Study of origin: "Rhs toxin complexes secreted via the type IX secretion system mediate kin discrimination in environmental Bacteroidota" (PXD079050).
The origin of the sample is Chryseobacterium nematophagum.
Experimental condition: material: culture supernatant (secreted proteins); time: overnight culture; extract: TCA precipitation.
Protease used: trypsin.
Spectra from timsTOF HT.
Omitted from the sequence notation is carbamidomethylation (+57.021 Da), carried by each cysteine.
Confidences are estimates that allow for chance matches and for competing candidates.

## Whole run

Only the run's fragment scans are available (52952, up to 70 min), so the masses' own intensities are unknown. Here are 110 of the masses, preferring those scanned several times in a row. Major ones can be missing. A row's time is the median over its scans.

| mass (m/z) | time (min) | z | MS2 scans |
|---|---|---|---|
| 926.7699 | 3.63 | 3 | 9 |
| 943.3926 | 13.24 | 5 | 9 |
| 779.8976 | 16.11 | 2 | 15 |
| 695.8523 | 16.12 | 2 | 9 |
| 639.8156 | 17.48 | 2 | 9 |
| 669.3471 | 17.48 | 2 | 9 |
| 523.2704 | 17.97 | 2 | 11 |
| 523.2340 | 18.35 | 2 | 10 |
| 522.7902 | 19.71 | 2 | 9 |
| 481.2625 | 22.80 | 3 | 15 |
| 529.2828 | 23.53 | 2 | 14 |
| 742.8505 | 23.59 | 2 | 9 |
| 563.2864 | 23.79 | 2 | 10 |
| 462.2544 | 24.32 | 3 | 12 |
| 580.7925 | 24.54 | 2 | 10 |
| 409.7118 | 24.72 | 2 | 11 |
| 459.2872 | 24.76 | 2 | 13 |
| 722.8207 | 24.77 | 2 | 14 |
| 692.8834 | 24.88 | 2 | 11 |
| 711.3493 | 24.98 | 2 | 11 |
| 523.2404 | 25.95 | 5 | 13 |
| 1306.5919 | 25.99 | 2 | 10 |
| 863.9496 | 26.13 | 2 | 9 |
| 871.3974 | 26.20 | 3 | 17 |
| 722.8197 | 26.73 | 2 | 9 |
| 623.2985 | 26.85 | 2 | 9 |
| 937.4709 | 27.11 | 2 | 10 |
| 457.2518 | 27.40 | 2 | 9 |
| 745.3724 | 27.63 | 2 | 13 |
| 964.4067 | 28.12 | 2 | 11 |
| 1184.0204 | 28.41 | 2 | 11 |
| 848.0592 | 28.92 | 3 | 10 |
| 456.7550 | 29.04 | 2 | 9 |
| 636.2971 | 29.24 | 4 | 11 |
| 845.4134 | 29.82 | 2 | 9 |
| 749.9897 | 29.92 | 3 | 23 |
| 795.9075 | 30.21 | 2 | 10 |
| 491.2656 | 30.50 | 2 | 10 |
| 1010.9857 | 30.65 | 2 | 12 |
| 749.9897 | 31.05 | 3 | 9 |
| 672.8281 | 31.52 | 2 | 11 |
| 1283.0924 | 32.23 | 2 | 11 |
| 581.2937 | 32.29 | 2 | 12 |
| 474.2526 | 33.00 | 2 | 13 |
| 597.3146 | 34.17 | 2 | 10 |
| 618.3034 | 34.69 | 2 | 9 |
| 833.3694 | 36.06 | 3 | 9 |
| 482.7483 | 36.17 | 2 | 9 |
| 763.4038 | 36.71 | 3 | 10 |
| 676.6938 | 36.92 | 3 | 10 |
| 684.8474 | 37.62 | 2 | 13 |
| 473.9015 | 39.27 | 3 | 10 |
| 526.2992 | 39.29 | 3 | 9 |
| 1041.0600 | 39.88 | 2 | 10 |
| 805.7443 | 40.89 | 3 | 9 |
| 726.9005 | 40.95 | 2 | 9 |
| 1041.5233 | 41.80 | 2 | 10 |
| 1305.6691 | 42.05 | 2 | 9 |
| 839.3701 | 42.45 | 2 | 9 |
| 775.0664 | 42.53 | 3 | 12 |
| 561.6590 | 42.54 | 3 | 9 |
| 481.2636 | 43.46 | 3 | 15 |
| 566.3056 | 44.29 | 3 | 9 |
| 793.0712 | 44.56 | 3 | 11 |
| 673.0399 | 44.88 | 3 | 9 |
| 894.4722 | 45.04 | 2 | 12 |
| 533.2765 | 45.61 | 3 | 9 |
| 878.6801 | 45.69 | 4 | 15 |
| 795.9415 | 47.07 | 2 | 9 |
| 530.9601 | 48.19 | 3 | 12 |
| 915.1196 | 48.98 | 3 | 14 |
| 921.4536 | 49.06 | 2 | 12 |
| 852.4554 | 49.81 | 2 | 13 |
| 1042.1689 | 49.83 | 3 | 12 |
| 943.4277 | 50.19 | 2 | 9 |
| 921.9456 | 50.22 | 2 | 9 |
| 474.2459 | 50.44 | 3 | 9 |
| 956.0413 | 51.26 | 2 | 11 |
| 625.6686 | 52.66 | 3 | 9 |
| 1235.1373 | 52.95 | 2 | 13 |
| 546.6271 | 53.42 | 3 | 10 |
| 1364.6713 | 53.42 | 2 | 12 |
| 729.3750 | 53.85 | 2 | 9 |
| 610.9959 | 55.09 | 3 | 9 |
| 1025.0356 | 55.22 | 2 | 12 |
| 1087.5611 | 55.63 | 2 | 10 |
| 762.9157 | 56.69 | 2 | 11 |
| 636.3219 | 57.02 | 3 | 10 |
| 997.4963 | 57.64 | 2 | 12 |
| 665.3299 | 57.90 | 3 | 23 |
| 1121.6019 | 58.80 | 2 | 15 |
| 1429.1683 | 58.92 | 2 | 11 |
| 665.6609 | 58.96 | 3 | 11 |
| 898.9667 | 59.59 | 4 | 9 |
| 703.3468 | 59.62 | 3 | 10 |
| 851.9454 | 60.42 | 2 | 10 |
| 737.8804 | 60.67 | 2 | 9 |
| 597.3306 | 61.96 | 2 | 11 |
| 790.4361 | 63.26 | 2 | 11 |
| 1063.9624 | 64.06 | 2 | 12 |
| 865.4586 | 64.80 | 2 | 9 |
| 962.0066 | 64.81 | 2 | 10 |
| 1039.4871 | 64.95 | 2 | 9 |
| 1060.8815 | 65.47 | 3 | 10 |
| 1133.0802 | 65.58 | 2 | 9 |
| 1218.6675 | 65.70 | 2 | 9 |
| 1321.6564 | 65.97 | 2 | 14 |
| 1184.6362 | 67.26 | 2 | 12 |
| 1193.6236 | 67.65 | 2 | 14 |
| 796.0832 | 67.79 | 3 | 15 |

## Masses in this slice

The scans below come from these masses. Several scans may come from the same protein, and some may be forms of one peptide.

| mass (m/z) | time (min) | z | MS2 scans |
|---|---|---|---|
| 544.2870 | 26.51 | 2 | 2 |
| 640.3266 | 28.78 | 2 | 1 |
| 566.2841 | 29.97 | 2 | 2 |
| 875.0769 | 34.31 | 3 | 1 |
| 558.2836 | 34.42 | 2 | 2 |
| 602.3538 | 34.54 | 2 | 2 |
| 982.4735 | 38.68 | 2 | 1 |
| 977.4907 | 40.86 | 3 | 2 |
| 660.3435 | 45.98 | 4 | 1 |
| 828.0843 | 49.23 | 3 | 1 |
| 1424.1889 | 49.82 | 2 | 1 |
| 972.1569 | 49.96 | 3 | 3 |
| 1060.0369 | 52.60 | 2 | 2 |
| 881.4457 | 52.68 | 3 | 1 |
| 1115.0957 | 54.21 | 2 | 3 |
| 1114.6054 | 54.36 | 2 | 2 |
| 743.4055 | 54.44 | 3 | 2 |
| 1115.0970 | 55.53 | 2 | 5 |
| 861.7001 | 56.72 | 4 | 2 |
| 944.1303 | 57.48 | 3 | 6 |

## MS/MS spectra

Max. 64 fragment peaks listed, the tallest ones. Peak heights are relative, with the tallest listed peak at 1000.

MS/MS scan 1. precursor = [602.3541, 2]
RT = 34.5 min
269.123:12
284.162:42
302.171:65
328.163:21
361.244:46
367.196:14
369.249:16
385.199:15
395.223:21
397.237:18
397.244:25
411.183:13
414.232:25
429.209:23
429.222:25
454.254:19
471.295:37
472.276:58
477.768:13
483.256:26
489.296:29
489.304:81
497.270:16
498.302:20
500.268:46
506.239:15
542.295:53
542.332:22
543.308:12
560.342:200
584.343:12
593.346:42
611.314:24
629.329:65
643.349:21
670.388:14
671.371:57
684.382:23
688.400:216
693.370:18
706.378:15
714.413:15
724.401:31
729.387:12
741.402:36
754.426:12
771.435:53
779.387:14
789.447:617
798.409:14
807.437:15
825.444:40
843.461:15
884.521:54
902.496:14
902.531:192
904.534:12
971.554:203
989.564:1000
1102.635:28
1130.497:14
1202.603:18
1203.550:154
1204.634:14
Matches:
* TLSLTQAQLTK [0.99]
Peak assignments:
- 361.244: y3 +LTK
- 489.304: y4 +Q
- 560.342: y5 +A
- 688.400: y6 +Q
- 789.447: y7 +T
- 395.223: y7 2+
- 902.531: y8 +L
- 989.564: y9 +S
- 302.171: b3 +TLS
- 843.461: b8
- 471.295: y4-H2O
- 472.276: y4-NH3
- 542.332: y5-H2O
- 670.388: y6-H2O
- 671.371: y6-NH3
- 771.435: y7-H2O
- 884.521: y8-H2O
- 971.554: y9-H2O
- 284.162: b3-H2O
- 397.244: b4-H2O
- 825.444: b8-H2O
- 593.346: precursor-H2O 2+
- 328.163: internal QAQ
- 414.232: internal LTQA
- 429.209: internal TQAQ

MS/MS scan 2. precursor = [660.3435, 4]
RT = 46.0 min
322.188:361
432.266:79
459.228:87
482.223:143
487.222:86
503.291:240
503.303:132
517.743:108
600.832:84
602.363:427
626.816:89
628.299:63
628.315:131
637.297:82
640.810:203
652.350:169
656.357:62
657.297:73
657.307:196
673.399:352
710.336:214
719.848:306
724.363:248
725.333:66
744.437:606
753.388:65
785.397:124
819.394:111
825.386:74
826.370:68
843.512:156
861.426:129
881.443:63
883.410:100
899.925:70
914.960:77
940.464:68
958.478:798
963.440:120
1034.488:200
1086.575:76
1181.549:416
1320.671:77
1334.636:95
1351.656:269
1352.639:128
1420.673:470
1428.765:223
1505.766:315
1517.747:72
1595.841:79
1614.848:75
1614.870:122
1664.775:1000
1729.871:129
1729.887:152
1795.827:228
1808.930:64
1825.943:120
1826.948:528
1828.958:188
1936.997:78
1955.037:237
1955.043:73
Matches:
* RADGNPNTHAFVASPEMVAAVAISGR [0.90]
Peak assignments:
- 503.291: y5
- 602.363: y6 +V
- 673.399: y7 +A
- 744.437: y8 +A
- 843.512: y9 +V
- 600.832: y12 2+ +PEM
- 725.333: b7
- 826.370: b8 +T
- 963.440: b9 +H
- 482.223: b9 2+
- 1034.488: b10 +A
- 517.743: b10 2+
- 1181.549: b11 +F
- 640.810: b12 2+ +V
- 1351.656: b13 +A
- 719.848: b14 2+ +S
- 1664.775: b16 +PE
- 1795.827: b17 +M
- 1086.575: y11-NH3
- 1334.636: b13-NH3
- 1420.673: b14-H2O
- 1517.747: b15-H2O

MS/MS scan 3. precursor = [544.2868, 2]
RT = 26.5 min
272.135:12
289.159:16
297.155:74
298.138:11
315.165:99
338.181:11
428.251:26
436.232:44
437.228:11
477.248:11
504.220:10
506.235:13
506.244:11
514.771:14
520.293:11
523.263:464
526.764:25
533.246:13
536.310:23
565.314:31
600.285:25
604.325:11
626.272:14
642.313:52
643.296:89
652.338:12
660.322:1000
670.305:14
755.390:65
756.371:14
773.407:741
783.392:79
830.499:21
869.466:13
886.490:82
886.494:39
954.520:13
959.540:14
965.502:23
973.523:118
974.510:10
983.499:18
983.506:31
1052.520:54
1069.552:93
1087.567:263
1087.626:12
Matches:
* NSIIHSFNR [0.99]
Peak assignments:
- 289.159: y2 +NR
- 436.232: y3 +F
- 523.263: y4 +S
- 660.322: y5 +H
- 773.407: y6 +I
- 886.490: y7 +I
- 973.523: y8 +S
- 315.165: b3 +NSI
- 428.251: b4 +I
- 565.314: b5 +H
- 652.338: b6 +S
- 272.135: y2-NH3
- 506.235: y4-NH3
- 642.313: y5-H2O
- 643.296: y5-NH3
- 755.390: y6-H2O
- 869.466: y7-NH3
- 297.155: b3-H2O
- 298.138: b3-NH3
- 1087.567: precursor
- 338.181: internal IHS

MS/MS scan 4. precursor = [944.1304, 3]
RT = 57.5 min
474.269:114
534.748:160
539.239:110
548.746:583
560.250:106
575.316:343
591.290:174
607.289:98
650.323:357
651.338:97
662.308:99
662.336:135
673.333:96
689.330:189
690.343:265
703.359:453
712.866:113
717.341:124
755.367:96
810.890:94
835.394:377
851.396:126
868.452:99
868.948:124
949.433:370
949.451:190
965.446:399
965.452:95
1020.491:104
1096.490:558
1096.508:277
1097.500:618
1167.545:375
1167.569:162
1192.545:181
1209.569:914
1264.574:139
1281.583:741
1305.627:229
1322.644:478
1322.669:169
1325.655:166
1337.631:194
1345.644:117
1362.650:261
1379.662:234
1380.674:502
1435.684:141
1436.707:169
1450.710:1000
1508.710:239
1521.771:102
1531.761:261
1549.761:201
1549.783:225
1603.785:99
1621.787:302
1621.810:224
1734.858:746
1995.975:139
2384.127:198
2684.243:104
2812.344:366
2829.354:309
Matches:
* GHLDNISNNMLIGAVNAFNMETNNVK [0.99]
Peak assignments:
- 474.269: y4
- 575.316: y5 +T
- 835.394: y7 +ME
- 949.433: y8 +N
- 1096.508: y9 +F
- 1167.545: y10 +A
- 1281.583: y11 +N
- 1380.674: y12 +V
- 1508.710: y14 +GA
- 1621.810: y15 +I
- 650.323: b6
- 851.396: b8 +SN
- 965.446: b9 +N
- 1096.490: b10 +M
- 548.746: b10 2+
- 1209.569: b11 +L
- 1322.644: b12 +I
- 1379.662: b13 +G
- 690.343: b13 2+
- 1450.710: b14 +A
- 1549.783: b15 +V
- 1734.858: b17 +NA
- 1995.975: b19 +FN
- 2684.243: b25
- 1264.574: y11-NH3
- 1603.785: y15-H2O
- 1192.545: b11-NH3
- 1305.627: b12-NH3
- 1362.650: b13-NH3
- 717.341: b14-NH3 2+
- 1531.761: b15-H2O
- 1097.500: b10 isotope

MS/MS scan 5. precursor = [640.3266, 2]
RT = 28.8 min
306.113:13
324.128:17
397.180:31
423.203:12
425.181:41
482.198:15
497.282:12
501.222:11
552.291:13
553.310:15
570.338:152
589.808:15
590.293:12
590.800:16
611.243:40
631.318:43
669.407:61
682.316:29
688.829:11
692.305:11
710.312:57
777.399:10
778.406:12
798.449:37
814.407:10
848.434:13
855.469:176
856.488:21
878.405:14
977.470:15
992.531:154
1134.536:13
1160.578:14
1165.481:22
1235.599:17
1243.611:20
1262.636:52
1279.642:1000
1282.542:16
Matches:
* TGEHGEVPAVQR [0.99]
Peak assignments:
- 570.338: y5
- 669.407: y6 +V
- 798.449: y7 +E
- 855.469: y8 +G
- 992.531: y9 +H
- 425.181: b4
- 482.198: b5 +G
- 611.243: b6 +E
- 710.312: b7 +V
- 878.405: b9 +PA
- 977.470: b10 +V
- 553.310: y5-NH3
- 552.291: y10-H2O 2+
- 1160.578: y11-H2O
- 692.305: b7-H2O
- 682.316: a7
- 631.318: precursor-H2O 2+
- 1279.642: precursor
- 324.128: internal GEH
- 423.203: internal HGEV

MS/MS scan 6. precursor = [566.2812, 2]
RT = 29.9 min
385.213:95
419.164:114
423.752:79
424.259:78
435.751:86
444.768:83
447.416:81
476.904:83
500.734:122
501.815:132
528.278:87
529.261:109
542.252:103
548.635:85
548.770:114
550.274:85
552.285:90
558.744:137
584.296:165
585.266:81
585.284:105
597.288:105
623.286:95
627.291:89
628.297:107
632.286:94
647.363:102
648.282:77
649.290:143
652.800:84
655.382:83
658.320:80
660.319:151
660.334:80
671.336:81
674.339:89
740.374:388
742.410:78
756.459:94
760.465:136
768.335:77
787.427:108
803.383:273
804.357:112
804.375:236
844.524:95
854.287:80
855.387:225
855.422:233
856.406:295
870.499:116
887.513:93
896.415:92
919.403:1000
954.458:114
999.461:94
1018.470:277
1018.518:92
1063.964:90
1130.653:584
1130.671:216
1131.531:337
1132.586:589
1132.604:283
Matches:
* IVDGVM[Oxidation]YYR [0.99]
Peak assignments:
- 648.282: y4
- 804.375: y6 +GV
- 919.403: y7 +D
- 1018.470: y8 +V
- 385.213: b4
- 740.374: y6-CH4SO
- 500.734: y8-H2O 2+

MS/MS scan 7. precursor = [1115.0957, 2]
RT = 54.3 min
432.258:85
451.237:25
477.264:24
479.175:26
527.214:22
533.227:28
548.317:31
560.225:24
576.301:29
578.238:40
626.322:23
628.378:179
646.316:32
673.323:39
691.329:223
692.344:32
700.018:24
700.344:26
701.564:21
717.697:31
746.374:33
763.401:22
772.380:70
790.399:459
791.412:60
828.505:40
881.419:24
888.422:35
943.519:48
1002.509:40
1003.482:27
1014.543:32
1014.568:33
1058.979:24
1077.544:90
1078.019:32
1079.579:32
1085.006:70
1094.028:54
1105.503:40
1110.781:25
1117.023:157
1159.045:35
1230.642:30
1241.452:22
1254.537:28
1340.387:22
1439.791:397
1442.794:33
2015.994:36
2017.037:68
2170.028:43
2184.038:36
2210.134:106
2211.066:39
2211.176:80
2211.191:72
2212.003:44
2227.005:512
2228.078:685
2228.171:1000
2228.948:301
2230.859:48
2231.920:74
Matches:
* LVSEFDVPLNTAN[Deamidated]SIPVVTGR [0.90]
Peak assignments:
- 432.258: y4
- 628.378: y6 +PV
- 828.505: y8 +SI
- 943.519: y9 +N[Deamidated]
- 1014.568: y10 +A
- 1439.791: y14
- 2017.037: y19
- 576.301: b5
- 691.329: b6 +D
- 790.399: b7 +V
- 673.323: b6-H2O
- 772.380: b7-H2O
- 479.175: internal SEFD

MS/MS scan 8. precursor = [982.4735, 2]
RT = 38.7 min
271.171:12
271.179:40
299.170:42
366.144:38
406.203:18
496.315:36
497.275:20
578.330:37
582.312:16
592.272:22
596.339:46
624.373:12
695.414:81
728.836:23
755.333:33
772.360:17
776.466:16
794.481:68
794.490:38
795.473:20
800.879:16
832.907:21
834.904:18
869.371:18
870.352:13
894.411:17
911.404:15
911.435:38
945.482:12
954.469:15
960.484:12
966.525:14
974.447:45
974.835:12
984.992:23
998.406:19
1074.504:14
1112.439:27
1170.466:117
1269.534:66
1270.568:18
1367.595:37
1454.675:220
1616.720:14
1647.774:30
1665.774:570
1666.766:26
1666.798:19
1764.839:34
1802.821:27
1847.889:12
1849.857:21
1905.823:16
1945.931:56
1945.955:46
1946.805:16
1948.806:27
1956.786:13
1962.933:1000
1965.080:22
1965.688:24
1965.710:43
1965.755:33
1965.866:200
Matches:
* AAGVPSIVVGDQ[Deamidated]NYGEGSSR [0.70]
* AAGVPSIVVGDQN[Deamidated]YGEGSSR [0.25]
The doubt is over which residue is modified.
Peak assignments under the best match:
- 406.203: y4
- 592.272: y6 +GE
- 755.333: y7 +Y
- 869.371: y8 +N
- 998.406: y9 +Q[Deamidated]
- 1170.466: y11 +GD
- 1269.534: y12 +V
- 1665.774: y16
- 1764.839: y17 +V
- 911.435: y18 2+ +G
- 299.170: b4
- 596.339: b7 +PSI
- 695.414: b8 +V
- 794.481: b9 +V
- 966.525: b11 +GD
- 1647.774: y16-H2O
- 578.330: b7-H2O
- 776.466: b9-H2O
- 271.179: a4
- 496.315: internal PSIVV
- 1666.766: y16 isotope

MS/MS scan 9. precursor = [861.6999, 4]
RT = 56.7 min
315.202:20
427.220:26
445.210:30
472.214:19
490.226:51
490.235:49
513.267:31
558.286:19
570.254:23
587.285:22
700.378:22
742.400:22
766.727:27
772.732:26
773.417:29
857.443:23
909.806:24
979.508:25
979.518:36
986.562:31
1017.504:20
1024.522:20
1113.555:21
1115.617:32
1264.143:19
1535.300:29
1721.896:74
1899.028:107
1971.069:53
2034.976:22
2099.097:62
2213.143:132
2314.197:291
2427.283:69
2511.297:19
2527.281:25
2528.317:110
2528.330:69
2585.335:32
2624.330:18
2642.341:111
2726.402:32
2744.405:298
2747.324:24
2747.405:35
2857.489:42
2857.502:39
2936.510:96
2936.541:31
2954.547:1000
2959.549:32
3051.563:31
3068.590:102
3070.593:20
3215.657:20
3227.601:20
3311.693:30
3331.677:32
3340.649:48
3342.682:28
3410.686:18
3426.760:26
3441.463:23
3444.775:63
Matches:
* LDFNPITDTLTNEAGEQIKLDEPKGFELPAK [0.90]
Peak assignments:
- 315.202: y3 +PAK
- 986.562: y9
- 1115.617: y10 +E
- 1899.028: y17
- 2099.097: y19 +EA
- 2213.143: y20 +N
- 2314.197: y21 +T
- 2427.283: y22 +L
- 2528.330: y23 +T
- 2744.405: y25 +TD
- 2857.489: y26 +I
- 2954.547: y27 +P
- 3068.590: y28 +N
- 3215.657: y29 +F
- 490.226: b4
- 587.285: b5 +P
- 1017.504: b9
- 2511.297: y23-NH3
- 2726.402: y25-H2O
- 2936.510: y27-H2O
- 3051.563: y28-NH3
- 472.214: b4-H2O
- 570.254: b5-NH3
- 1113.555: b10-NH3
- 857.443: precursor-NH3 4+
- 427.220: internal PITD

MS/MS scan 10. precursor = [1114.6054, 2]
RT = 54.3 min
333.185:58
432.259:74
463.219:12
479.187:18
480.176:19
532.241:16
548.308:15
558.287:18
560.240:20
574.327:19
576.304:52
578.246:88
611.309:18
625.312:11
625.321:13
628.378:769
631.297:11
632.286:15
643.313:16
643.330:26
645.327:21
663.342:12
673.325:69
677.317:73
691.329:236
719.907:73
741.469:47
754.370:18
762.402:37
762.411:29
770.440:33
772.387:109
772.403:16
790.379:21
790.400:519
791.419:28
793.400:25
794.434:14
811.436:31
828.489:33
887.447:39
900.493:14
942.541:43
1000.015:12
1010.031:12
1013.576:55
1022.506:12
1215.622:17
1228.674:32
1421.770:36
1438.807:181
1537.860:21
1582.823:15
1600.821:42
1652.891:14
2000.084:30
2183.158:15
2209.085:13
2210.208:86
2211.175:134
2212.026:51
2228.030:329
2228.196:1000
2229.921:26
Against scan 7, this peptide measures about 0.98 Da lighter. Recurring here: scan 7's b5, b6, b7, y4, y6 and y8. Moved by the same mass: that scan's y9 to 942.541, y10 to 1013.576, y14 to 1438.807.
Matches:
* LVSEFDVPLNTANSIPVVTGR [0.99]
Peak assignments:
- 333.185: y3 +TGR
- 432.259: y4 +V
- 628.378: y6 +PV
- 741.469: y7 +I
- 828.489: y8 +S
- 942.541: y9 +N
- 1013.576: y10 +A
- 1228.674: y12 +NT
- 1438.807: y14 +PL
- 719.907: y14 2+
- 1537.860: y15 +V
- 1652.891: y16 +D
- 900.493: y17 2+ +F
- 576.304: b5
- 691.329: b6 +D
- 790.400: b7 +V
- 887.447: b8 +P
- 1215.622: b11 +LNT
- 1600.821: b15
- 1421.770: y14-NH3
- 1000.015: y19-NH3 2+
- 558.287: b5-H2O
- 673.325: b6-H2O
- 772.387: b7-H2O
- 1582.823: b15-H2O
- 548.308: a5
- 762.402: a7
- 2228.196: precursor
- 463.219: internal VSEF

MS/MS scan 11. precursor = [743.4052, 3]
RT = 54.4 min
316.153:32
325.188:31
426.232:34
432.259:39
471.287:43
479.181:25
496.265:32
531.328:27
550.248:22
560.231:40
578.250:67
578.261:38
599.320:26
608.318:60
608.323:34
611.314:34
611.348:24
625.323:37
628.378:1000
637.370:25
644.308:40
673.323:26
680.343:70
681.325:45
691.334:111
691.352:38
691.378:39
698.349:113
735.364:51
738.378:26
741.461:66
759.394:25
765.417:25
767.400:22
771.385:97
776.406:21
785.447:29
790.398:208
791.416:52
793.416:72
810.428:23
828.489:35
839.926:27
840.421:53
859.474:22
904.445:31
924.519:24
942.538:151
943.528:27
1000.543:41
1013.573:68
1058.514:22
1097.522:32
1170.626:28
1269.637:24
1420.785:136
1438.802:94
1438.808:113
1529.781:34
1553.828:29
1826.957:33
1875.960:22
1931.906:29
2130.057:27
Same neutral mass as scan 10, in a different charge state and at about the same time. The peaks in common include that scan's b7, y4, y6, y7, y8, y9, y10 and y14.
Matches:
* LVSEFDVPLNTANSIPVVTGR [0.99]
Peak assignments:
- 432.259: y4
- 531.328: y5 +V
- 628.378: y6 +P
- 741.461: y7 +I
- 828.489: y8 +S
- 942.538: y9 +N
- 1013.573: y10 +A
- 1438.802: y14
- 691.334: b6
- 790.398: b7 +V
- 1000.543: b9 +PL
- 611.348: y6-NH3
- 924.519: y9-H2O
- 1420.785: y14-H2O
- 673.323: b6-H2O
- 1269.637: b12-NH3
- 316.153: internal VSE
- 325.188: internal PLN
- 426.232: internal PLNT
- 479.181: internal SEFD
- 611.314: internal PLNTAN

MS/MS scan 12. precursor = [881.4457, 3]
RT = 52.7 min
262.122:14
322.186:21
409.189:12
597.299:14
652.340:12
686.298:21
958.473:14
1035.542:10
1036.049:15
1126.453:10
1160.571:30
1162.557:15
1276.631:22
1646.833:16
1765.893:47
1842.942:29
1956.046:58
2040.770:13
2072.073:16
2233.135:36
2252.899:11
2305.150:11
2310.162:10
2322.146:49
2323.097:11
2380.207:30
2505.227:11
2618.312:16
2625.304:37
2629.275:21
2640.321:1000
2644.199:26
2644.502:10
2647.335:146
Matches:
* FNFYNPLVDRVPLNDGQGGVTYR isolated at M+1 [0.90]
Peak assignments:
- 652.340: y6
- 1276.631: y12
- 1646.833: y15 +DRV
- 1956.046: y18 +PLV
- 1035.542: y19 2+ +N
- 2233.135: y20 +Y
- 2380.207: y21 +F
- 262.122: b2 +FN
- 409.189: b3 +F
- 686.298: b5 +YN
- 1162.557: y11-NH3
- 1036.049: y19 2+ isotope

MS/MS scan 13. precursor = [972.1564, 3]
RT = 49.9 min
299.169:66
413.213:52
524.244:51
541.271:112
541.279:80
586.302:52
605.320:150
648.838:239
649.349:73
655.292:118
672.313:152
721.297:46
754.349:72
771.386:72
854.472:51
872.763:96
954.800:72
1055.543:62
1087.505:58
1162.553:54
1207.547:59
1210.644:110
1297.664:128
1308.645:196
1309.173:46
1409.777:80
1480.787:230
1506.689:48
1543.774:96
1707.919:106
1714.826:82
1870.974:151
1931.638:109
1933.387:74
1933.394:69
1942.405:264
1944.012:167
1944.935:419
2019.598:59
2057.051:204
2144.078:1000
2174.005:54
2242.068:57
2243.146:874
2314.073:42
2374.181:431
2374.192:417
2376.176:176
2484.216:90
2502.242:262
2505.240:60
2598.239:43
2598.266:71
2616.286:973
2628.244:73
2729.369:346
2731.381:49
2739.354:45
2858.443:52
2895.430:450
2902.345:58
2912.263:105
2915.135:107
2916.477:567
Matches:
* GQINQMVSDAYNIALSPSNERPPVTGR [0.99]
Peak assignments:
- 605.320: y11 2+
- 648.838: y12 2+ +S
- 1480.787: y14 +AL
- 1707.919: y16 +NI
- 854.472: y16 2+
- 1870.974: y17 +Y
- 2057.051: y19 +DA
- 2144.078: y20 +S
- 2243.146: y21 +V
- 2374.181: y22 +M
- 2502.242: y23 +Q
- 2616.286: y24 +N
- 1308.645: y24 2+
- 872.763: y24 3+
- 2729.369: y25 +I
- 299.169: b3 +GQI
- 413.213: b4 +N
- 541.271: b5 +Q
- 672.313: b6 +M
- 771.386: b7 +V
- 1207.547: b11
- 2484.216: y23-H2O
- 2598.266: y24-H2O
- 524.244: b5-NH3
- 655.292: b6-NH3
- 754.349: b7-NH3

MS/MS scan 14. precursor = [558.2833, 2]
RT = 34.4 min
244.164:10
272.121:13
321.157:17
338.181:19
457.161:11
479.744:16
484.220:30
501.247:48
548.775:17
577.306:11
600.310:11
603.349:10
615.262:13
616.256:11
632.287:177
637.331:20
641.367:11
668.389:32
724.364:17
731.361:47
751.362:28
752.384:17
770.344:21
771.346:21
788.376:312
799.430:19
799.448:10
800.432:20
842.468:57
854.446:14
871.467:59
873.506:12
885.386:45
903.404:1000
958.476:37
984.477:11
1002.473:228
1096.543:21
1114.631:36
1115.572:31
Compared with scan 6, this peptide measures about 16.00 Da lighter. Shifted by that mass: that scan's y4 to 632.287, y6 to 788.376, y7 to 903.404, y8 to 1002.473.
Matches:
* IVDGVMYYR [0.99]
Peak assignments:
- 338.181: y2 +YR
- 501.247: y3 +Y
- 632.287: y4 +M
- 731.361: y5 +V
- 788.376: y6 +G
- 903.404: y7 +D
- 1002.473: y8 +V
- 321.157: y2-NH3
- 484.220: y3-NH3
- 615.262: y4-NH3
- 771.346: y6-NH3
- 885.386: y7-H2O

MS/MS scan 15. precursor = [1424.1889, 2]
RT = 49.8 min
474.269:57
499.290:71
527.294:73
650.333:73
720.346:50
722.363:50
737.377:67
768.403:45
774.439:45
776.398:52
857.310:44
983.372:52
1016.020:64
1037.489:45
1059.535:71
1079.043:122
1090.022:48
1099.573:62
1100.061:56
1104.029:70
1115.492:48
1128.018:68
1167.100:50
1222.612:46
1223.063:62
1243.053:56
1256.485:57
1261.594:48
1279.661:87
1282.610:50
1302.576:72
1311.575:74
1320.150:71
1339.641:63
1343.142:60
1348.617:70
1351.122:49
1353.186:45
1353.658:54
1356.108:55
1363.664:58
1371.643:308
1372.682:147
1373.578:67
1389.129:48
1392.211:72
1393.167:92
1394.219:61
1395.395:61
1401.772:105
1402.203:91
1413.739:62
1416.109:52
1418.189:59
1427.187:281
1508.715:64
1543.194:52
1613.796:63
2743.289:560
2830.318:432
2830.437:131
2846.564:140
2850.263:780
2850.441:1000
Matches:
* GHLDNISN[Deamidated]NM[Oxidation]LIGAVNAFNMETNNVK [0.25]
* GHLDNISNN[Deamidated]M[Oxidation]LIGAVNAFNMETNNVK [0.25]
* something unlisted [0.50]
Peak assignments under the best match:
- 474.269: y4
- 1508.715: y14
- 650.333: b6
- 1339.641: b12
- 1351.122: b25 2+
- 1261.594: y23-H2O 2+
- 1128.018: b21-H2O 2+

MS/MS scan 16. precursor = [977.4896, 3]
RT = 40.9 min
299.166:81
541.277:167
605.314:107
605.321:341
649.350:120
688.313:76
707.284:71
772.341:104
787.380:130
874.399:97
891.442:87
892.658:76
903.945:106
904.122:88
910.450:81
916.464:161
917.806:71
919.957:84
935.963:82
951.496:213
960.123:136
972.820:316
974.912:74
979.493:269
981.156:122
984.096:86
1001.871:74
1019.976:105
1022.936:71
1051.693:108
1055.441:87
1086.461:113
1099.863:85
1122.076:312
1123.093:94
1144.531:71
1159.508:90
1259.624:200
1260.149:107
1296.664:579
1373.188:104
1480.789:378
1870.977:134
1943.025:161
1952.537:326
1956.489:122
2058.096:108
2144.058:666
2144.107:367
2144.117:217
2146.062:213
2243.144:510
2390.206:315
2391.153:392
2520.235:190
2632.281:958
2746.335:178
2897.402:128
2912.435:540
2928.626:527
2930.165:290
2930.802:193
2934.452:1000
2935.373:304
Relative to scan 13, this peptide measures about 16.00 Da heavier. Recurring here: that scan's b5, y11 2+, y14, y17, y20 and y21. Shifted by that mass: that scan's b6 to 688.313, b7 to 787.380, y22 to 2390.206, y24 to 2632.281.
Matches:
* GQINQM[Oxidation]VSDAYNIALSPSNERPPVTGR [0.90]
Peak assignments:
- 605.321: y11 2+
- 1296.664: y12 +S
- 1480.789: y14 +AL
- 1870.977: y17 +YNI
- 2144.058: y20 +SDA
- 2243.144: y21 +V
- 1122.076: y21 2+
- 2390.206: y22 +M[Oxidation]
- 1259.624: y23 2+ +Q
- 2632.281: y24 +N
- 1373.188: y25 2+ +I
- 541.277: b5
- 688.313: b6 +M[Oxidation]
- 787.380: b7 +V
- 874.399: b8 +S
- 1144.531: b21-NH3 2+

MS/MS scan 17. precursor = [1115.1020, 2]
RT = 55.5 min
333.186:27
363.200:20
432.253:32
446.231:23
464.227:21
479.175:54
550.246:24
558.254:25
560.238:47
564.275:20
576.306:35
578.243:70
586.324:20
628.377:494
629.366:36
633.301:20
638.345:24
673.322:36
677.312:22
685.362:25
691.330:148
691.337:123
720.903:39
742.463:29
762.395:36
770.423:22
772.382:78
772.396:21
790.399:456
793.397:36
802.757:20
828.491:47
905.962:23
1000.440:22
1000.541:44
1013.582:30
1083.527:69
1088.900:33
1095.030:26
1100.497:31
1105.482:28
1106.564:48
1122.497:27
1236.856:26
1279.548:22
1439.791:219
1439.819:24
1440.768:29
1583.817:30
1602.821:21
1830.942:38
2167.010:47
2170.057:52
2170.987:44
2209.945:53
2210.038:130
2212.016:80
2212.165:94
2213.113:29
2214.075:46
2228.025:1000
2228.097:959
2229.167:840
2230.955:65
The same precursor as scan 7. A modification may sit on another residue here, which would move the fragments between the two sites. Recurring here: that scan's b5, b6, b7, y4, y6, y8 and y14.
Matches:
* LVSEFDVPLN[Deamidated]TANSIPVVTGR [0.70]
* LVSEFDVPLNTAN[Deamidated]SIPVVTGR [0.15]
* something unlisted [0.15]
The doubt is over which residue is modified.
Peak assignments under the best match:
- 333.186: y3 +TGR
- 432.253: y4 +V
- 628.377: y6 +PV
- 828.491: y8 +SI
- 1013.582: y10 +AN
- 1439.791: y14
- 576.306: b5
- 691.330: b6 +D
- 790.399: b7 +V
- 1000.541: b9 +PL
- 673.322: b6-H2O
- 772.382: b7-H2O
- 1583.817: b15-H2O
- 1106.564: precursor-NH3 2+
- 2229.167: precursor
- 479.175: internal SEFD

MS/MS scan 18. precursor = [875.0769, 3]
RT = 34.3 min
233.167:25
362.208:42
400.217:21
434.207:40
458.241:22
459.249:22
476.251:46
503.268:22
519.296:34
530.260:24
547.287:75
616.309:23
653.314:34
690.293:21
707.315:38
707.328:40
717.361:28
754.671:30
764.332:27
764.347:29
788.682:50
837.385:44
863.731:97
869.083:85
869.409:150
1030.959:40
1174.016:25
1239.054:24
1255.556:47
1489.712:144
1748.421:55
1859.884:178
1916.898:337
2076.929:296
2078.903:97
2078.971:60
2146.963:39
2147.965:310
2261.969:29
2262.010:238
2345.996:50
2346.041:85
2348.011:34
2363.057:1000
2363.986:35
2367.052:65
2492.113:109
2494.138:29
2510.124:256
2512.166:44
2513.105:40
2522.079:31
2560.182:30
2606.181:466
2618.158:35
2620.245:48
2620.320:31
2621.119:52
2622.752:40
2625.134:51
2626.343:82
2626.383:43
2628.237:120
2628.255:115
Matches:
* IFTNACGPCIGQWDREGAEKGEK [0.90]
Peak assignments:
- 1489.712: y13
- 1859.884: y16 +PCI
- 1916.898: y17 +G
- 2076.929: y18 +C
- 2147.965: y19 +A
- 2262.010: y20 +N
- 754.671: y20 3+
- 2363.057: y21 +T
- 2510.124: y22 +F
- 1255.556: y22 2+
- 837.385: y22 3+
- 362.208: b3 +IFT
- 476.251: b4 +N
- 547.287: b5 +A
- 707.315: b6 +C
- 1239.054: b22 2+
- 2346.041: y21-NH3
- 2492.113: y22-H2O
- 458.241: b4-H2O
- 530.260: b5-NH3
- 690.293: b6-NH3
- 233.167: a2
- 519.296: a5
- 434.207: internal FTNA

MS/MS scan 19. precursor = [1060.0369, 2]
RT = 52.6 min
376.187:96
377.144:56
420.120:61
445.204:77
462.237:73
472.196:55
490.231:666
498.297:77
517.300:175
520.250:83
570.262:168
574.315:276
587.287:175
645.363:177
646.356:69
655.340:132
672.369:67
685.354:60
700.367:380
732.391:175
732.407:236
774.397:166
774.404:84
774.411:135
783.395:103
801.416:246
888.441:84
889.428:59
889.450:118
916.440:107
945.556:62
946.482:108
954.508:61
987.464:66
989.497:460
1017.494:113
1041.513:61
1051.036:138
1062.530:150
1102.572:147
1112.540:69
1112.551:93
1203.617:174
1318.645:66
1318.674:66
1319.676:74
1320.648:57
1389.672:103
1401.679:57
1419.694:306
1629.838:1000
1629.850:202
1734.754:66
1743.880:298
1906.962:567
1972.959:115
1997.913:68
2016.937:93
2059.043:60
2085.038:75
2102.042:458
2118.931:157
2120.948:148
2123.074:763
Against scan 9, this peptide measures about 1324.71 Da lighter. The peaks in common include that scan's b4, b5 and b9. Moved by the same mass: that scan's y17 to 574.315 (y5 here), y19 to 774.397 (y7 here), y20 to 888.441 (y8 here), y21 to 989.497 (y9 here), y22 to 1102.572 (y10 here).
Matches:
* LDFNPITDTLTNEAGEQIK [0.99]
Peak assignments:
- 517.300: y4
- 574.315: y5 +G
- 645.363: y6 +A
- 774.397: y7 +E
- 888.441: y8 +N
- 989.497: y9 +T
- 1102.572: y10 +L
- 1203.617: y11 +T
- 1318.645: y12 +D
- 1419.694: y13 +T
- 1629.838: y15 +PI
- 1743.880: y16 +N
- 376.187: b3 +LDF
- 490.231: b4 +N
- 587.287: b5 +P
- 700.367: b6 +I
- 801.416: b7 +T
- 916.440: b8 +D
- 1017.494: b9 +T
- 1972.959: b18
- 1401.679: y13-H2O
- 570.262: b5-NH3
- 783.395: b7-H2O
- 1112.551: b10-H2O
- 462.237: a4
- 672.369: a6
- 1051.036: precursor-H2O 2+
- 377.144: internal DFN

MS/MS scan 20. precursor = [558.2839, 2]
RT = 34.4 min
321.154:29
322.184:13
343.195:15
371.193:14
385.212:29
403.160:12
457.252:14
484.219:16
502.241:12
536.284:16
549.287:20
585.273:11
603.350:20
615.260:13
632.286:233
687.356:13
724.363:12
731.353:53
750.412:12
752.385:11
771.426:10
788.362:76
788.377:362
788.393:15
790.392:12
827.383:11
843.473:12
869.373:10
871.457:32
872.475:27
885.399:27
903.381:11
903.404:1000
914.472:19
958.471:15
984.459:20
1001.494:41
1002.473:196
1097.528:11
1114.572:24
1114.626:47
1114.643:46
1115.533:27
The same precursor as scan 14 and at about the same time. Recurring here: scan 14's y4, y5, y6, y7 and y8.
Matches:
* IVDGVMYYR [0.99]
Peak assignments:
- 632.286: y4
- 731.353: y5 +V
- 788.377: y6 +G
- 903.404: y7 +D
- 1002.473: y8 +V
- 385.212: b4
- 321.154: y2-NH3
- 484.219: y3-NH3
- 615.260: y4-NH3
- 885.399: y7-H2O
- 984.459: y8-H2O
- 371.193: internal VDGV

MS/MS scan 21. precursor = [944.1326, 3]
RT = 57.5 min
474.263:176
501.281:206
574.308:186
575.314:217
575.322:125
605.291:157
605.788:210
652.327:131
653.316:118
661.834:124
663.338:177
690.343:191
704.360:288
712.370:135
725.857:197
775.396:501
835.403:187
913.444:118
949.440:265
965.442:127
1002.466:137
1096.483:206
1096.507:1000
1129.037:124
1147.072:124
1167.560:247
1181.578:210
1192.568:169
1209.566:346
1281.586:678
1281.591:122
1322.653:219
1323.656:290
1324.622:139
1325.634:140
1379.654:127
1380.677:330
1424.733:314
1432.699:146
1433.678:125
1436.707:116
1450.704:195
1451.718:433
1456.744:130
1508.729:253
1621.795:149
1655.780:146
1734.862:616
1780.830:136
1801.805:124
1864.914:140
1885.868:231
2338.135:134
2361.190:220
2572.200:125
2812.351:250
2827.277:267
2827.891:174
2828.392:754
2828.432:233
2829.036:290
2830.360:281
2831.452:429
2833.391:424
The same precursor as scan 4 and at about the same time. Shared peaks include scan 4's y7, y8, y9, y10, y11, y12, y14 and y15.
Matches:
* GHLDNISNNMLIGAVNAFNMETNNVK [0.99]
Peak assignments:
- 474.263: y4
- 575.314: y5 +T
- 704.360: y6 +E
- 835.403: y7 +M
- 949.440: y8 +N
- 1096.507: y9 +F
- 1167.560: y10 +A
- 1281.591: y11 +N
- 1380.677: y12 +V
- 1451.718: y13 +A
- 1508.729: y14 +G
- 1621.795: y15 +I
- 965.442: b9
- 1096.483: b10 +M
- 1209.566: b11 +L
- 605.291: b11 2+
- 1322.653: b12 +I
- 661.834: b12 2+
- 1379.654: b13 +G
- 690.343: b13 2+
- 1450.704: b14 +A
- 725.857: b14 2+
- 775.396: b15 2+ +V
- 1734.862: b17 +NA
- 653.316: b12-NH3 2+
- 1432.699: b14-H2O
- 1433.678: b14-NH3
- 1864.914: b18-NH3
- 1181.578: a11
- 2830.360: precursor
- 605.788: b11 2+ isotope
- 1323.656: b12 isotope

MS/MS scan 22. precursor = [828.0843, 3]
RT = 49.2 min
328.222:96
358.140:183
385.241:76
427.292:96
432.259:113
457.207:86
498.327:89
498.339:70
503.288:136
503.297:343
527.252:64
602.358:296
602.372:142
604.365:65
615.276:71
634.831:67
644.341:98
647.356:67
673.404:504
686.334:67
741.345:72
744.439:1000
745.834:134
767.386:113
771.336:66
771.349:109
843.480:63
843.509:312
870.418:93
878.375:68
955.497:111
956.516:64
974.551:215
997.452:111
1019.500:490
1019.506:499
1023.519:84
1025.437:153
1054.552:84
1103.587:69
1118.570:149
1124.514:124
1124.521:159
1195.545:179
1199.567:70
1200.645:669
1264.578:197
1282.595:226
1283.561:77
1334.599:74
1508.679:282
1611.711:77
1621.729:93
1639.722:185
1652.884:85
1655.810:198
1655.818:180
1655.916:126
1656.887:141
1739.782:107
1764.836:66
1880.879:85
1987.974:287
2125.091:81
Against scan 2, this peptide measures about 156.11 Da lighter. The peaks in common include scan 2's y5, y6, y7, y8 and y9. Shifted by that mass: that scan's b10 to 878.375 (b9 here), b11 to 1025.437 (b10 here), b13 to 1195.545 (b12 here), b16 to 1508.679 (b15 here), b17 to 1639.722 (b16 here).
Matches:
* ADGNPNTHAFVASPEMVAAVAISGR [0.99]
Peak assignments:
- 432.259: y4
- 503.297: y5 +A
- 602.358: y6 +V
- 673.404: y7 +A
- 744.439: y8 +A
- 843.509: y9 +V
- 974.551: y10 +M
- 1103.587: y11 +E
- 1200.645: y12 +P
- 644.341: y13 2+ +S
- 2125.091: y21
- 358.140: b4
- 878.375: b9
- 1025.437: b10 +F
- 1124.514: b11 +V
- 1195.545: b12 +A
- 1282.595: b13 +S
- 1508.679: b15 +PE
- 1639.722: b16 +M
- 1880.879: b19 +VAA
- 1054.552: y21-NH3 2+
- 1264.578: b13-H2O
- 745.834: b15-H2O 2+
- 1621.729: b16-H2O
- 997.452: a10

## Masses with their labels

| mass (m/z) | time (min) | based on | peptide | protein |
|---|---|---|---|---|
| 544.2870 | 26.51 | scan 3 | NSIIHSFNR | Aconitate hydratase A (A0A3M7LEP3) |
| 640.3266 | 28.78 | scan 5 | TGEHGEVPAVQR | Aconitate hydratase A (A0A3M7LEP3) |
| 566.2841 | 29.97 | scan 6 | IVDGVM[Oxidation]YYR | CHRD domain-containing protein (A0A3M7L9P7) |
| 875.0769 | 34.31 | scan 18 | IFTNACGPCIGQWDREGAEKGEK | Aconitate hydratase A (A0A3M7LEP3) |
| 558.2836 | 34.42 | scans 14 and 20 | IVDGVMYYR | CHRD domain-containing protein (A0A3M7L9P7) |
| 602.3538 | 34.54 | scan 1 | TLSLTQAQLTK | CHRD domain-containing protein (A0A3M7L9P7) |
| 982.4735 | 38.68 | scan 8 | AAGVPSIVVGDQ[Deamidated]NYGEGSSR (site uncertain) | Aconitate hydratase A (A0A3M7LEP3) |
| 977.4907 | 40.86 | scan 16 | GQINQM[Oxidation]VSDAYNIALSPSNERPPVTGR | CHRD domain-containing protein (A0A3M7L9P7) |
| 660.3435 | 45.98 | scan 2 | RADGNPNTHAFVASPEMVAAVAISGR | Aconitate hydratase A (A0A3M7LEP3) |
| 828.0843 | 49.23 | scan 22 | ADGNPNTHAFVASPEMVAAVAISGR | Aconitate hydratase A (A0A3M7LEP3) |
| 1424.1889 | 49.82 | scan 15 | GHLDNISN[Deamidated]NM[Oxidation]LIGAVNAFNMETNNVK (only a guess) | Aconitate hydratase A (A0A3M7LEP3), if the peptide is right |
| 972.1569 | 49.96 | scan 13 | GQINQMVSDAYNIALSPSNERPPVTGR | CHRD domain-containing protein (A0A3M7L9P7) |
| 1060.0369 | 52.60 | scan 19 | LDFNPITDTLTNEAGEQIK | Aconitate hydratase A (A0A3M7LEP3) |
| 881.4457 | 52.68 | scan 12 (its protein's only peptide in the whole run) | FNFYNPLVDRVPLNDGQGGVTYR isolated at M+1 | TonB-dependent receptor (A0A3M7TJB1) (rests on one peptide) |
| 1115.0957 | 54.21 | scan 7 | LVSEFDVPLNTAN[Deamidated]SIPVVTGR | CHRD domain-containing protein (A0A3M7L9P7) |
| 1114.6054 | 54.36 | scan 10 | LVSEFDVPLNTANSIPVVTGR | CHRD domain-containing protein (A0A3M7L9P7) |
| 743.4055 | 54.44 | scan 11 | LVSEFDVPLNTANSIPVVTGR | CHRD domain-containing protein (A0A3M7L9P7) |
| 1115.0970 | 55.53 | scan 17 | LVSEFDVPLN[Deamidated]TANSIPVVTGR (site uncertain) | CHRD domain-containing protein (A0A3M7L9P7) |
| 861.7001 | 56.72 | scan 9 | LDFNPITDTLTNEAGEQIKLDEPKGFELPAK | Aconitate hydratase A (A0A3M7LEP3) |
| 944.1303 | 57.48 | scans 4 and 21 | GHLDNISNNMLIGAVNAFNMETNNVK | Aconitate hydratase A (A0A3M7LEP3) |

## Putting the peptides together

- Scans 1, 6, 7, 10, 11, 13, 14, 16, 17 and 20: 4 peptides of CHRD domain-containing protein (D1632_07480, A0A3M7L9P7). These scans cover residues 30-50, 150-176, 186-194 and 236-246 of its 271 residues.
- Scans 2, 3, 4, 5, 8, 9, 18, 19, 21 and 22: 9 peptides of Aconitate hydratase A (D1632_00970, A0A3M7LEP3). These scans cover residues 418-449, 454-510, 583-608, 612-623 and 627-646 of its 756 residues. Scan 15 may belong here too.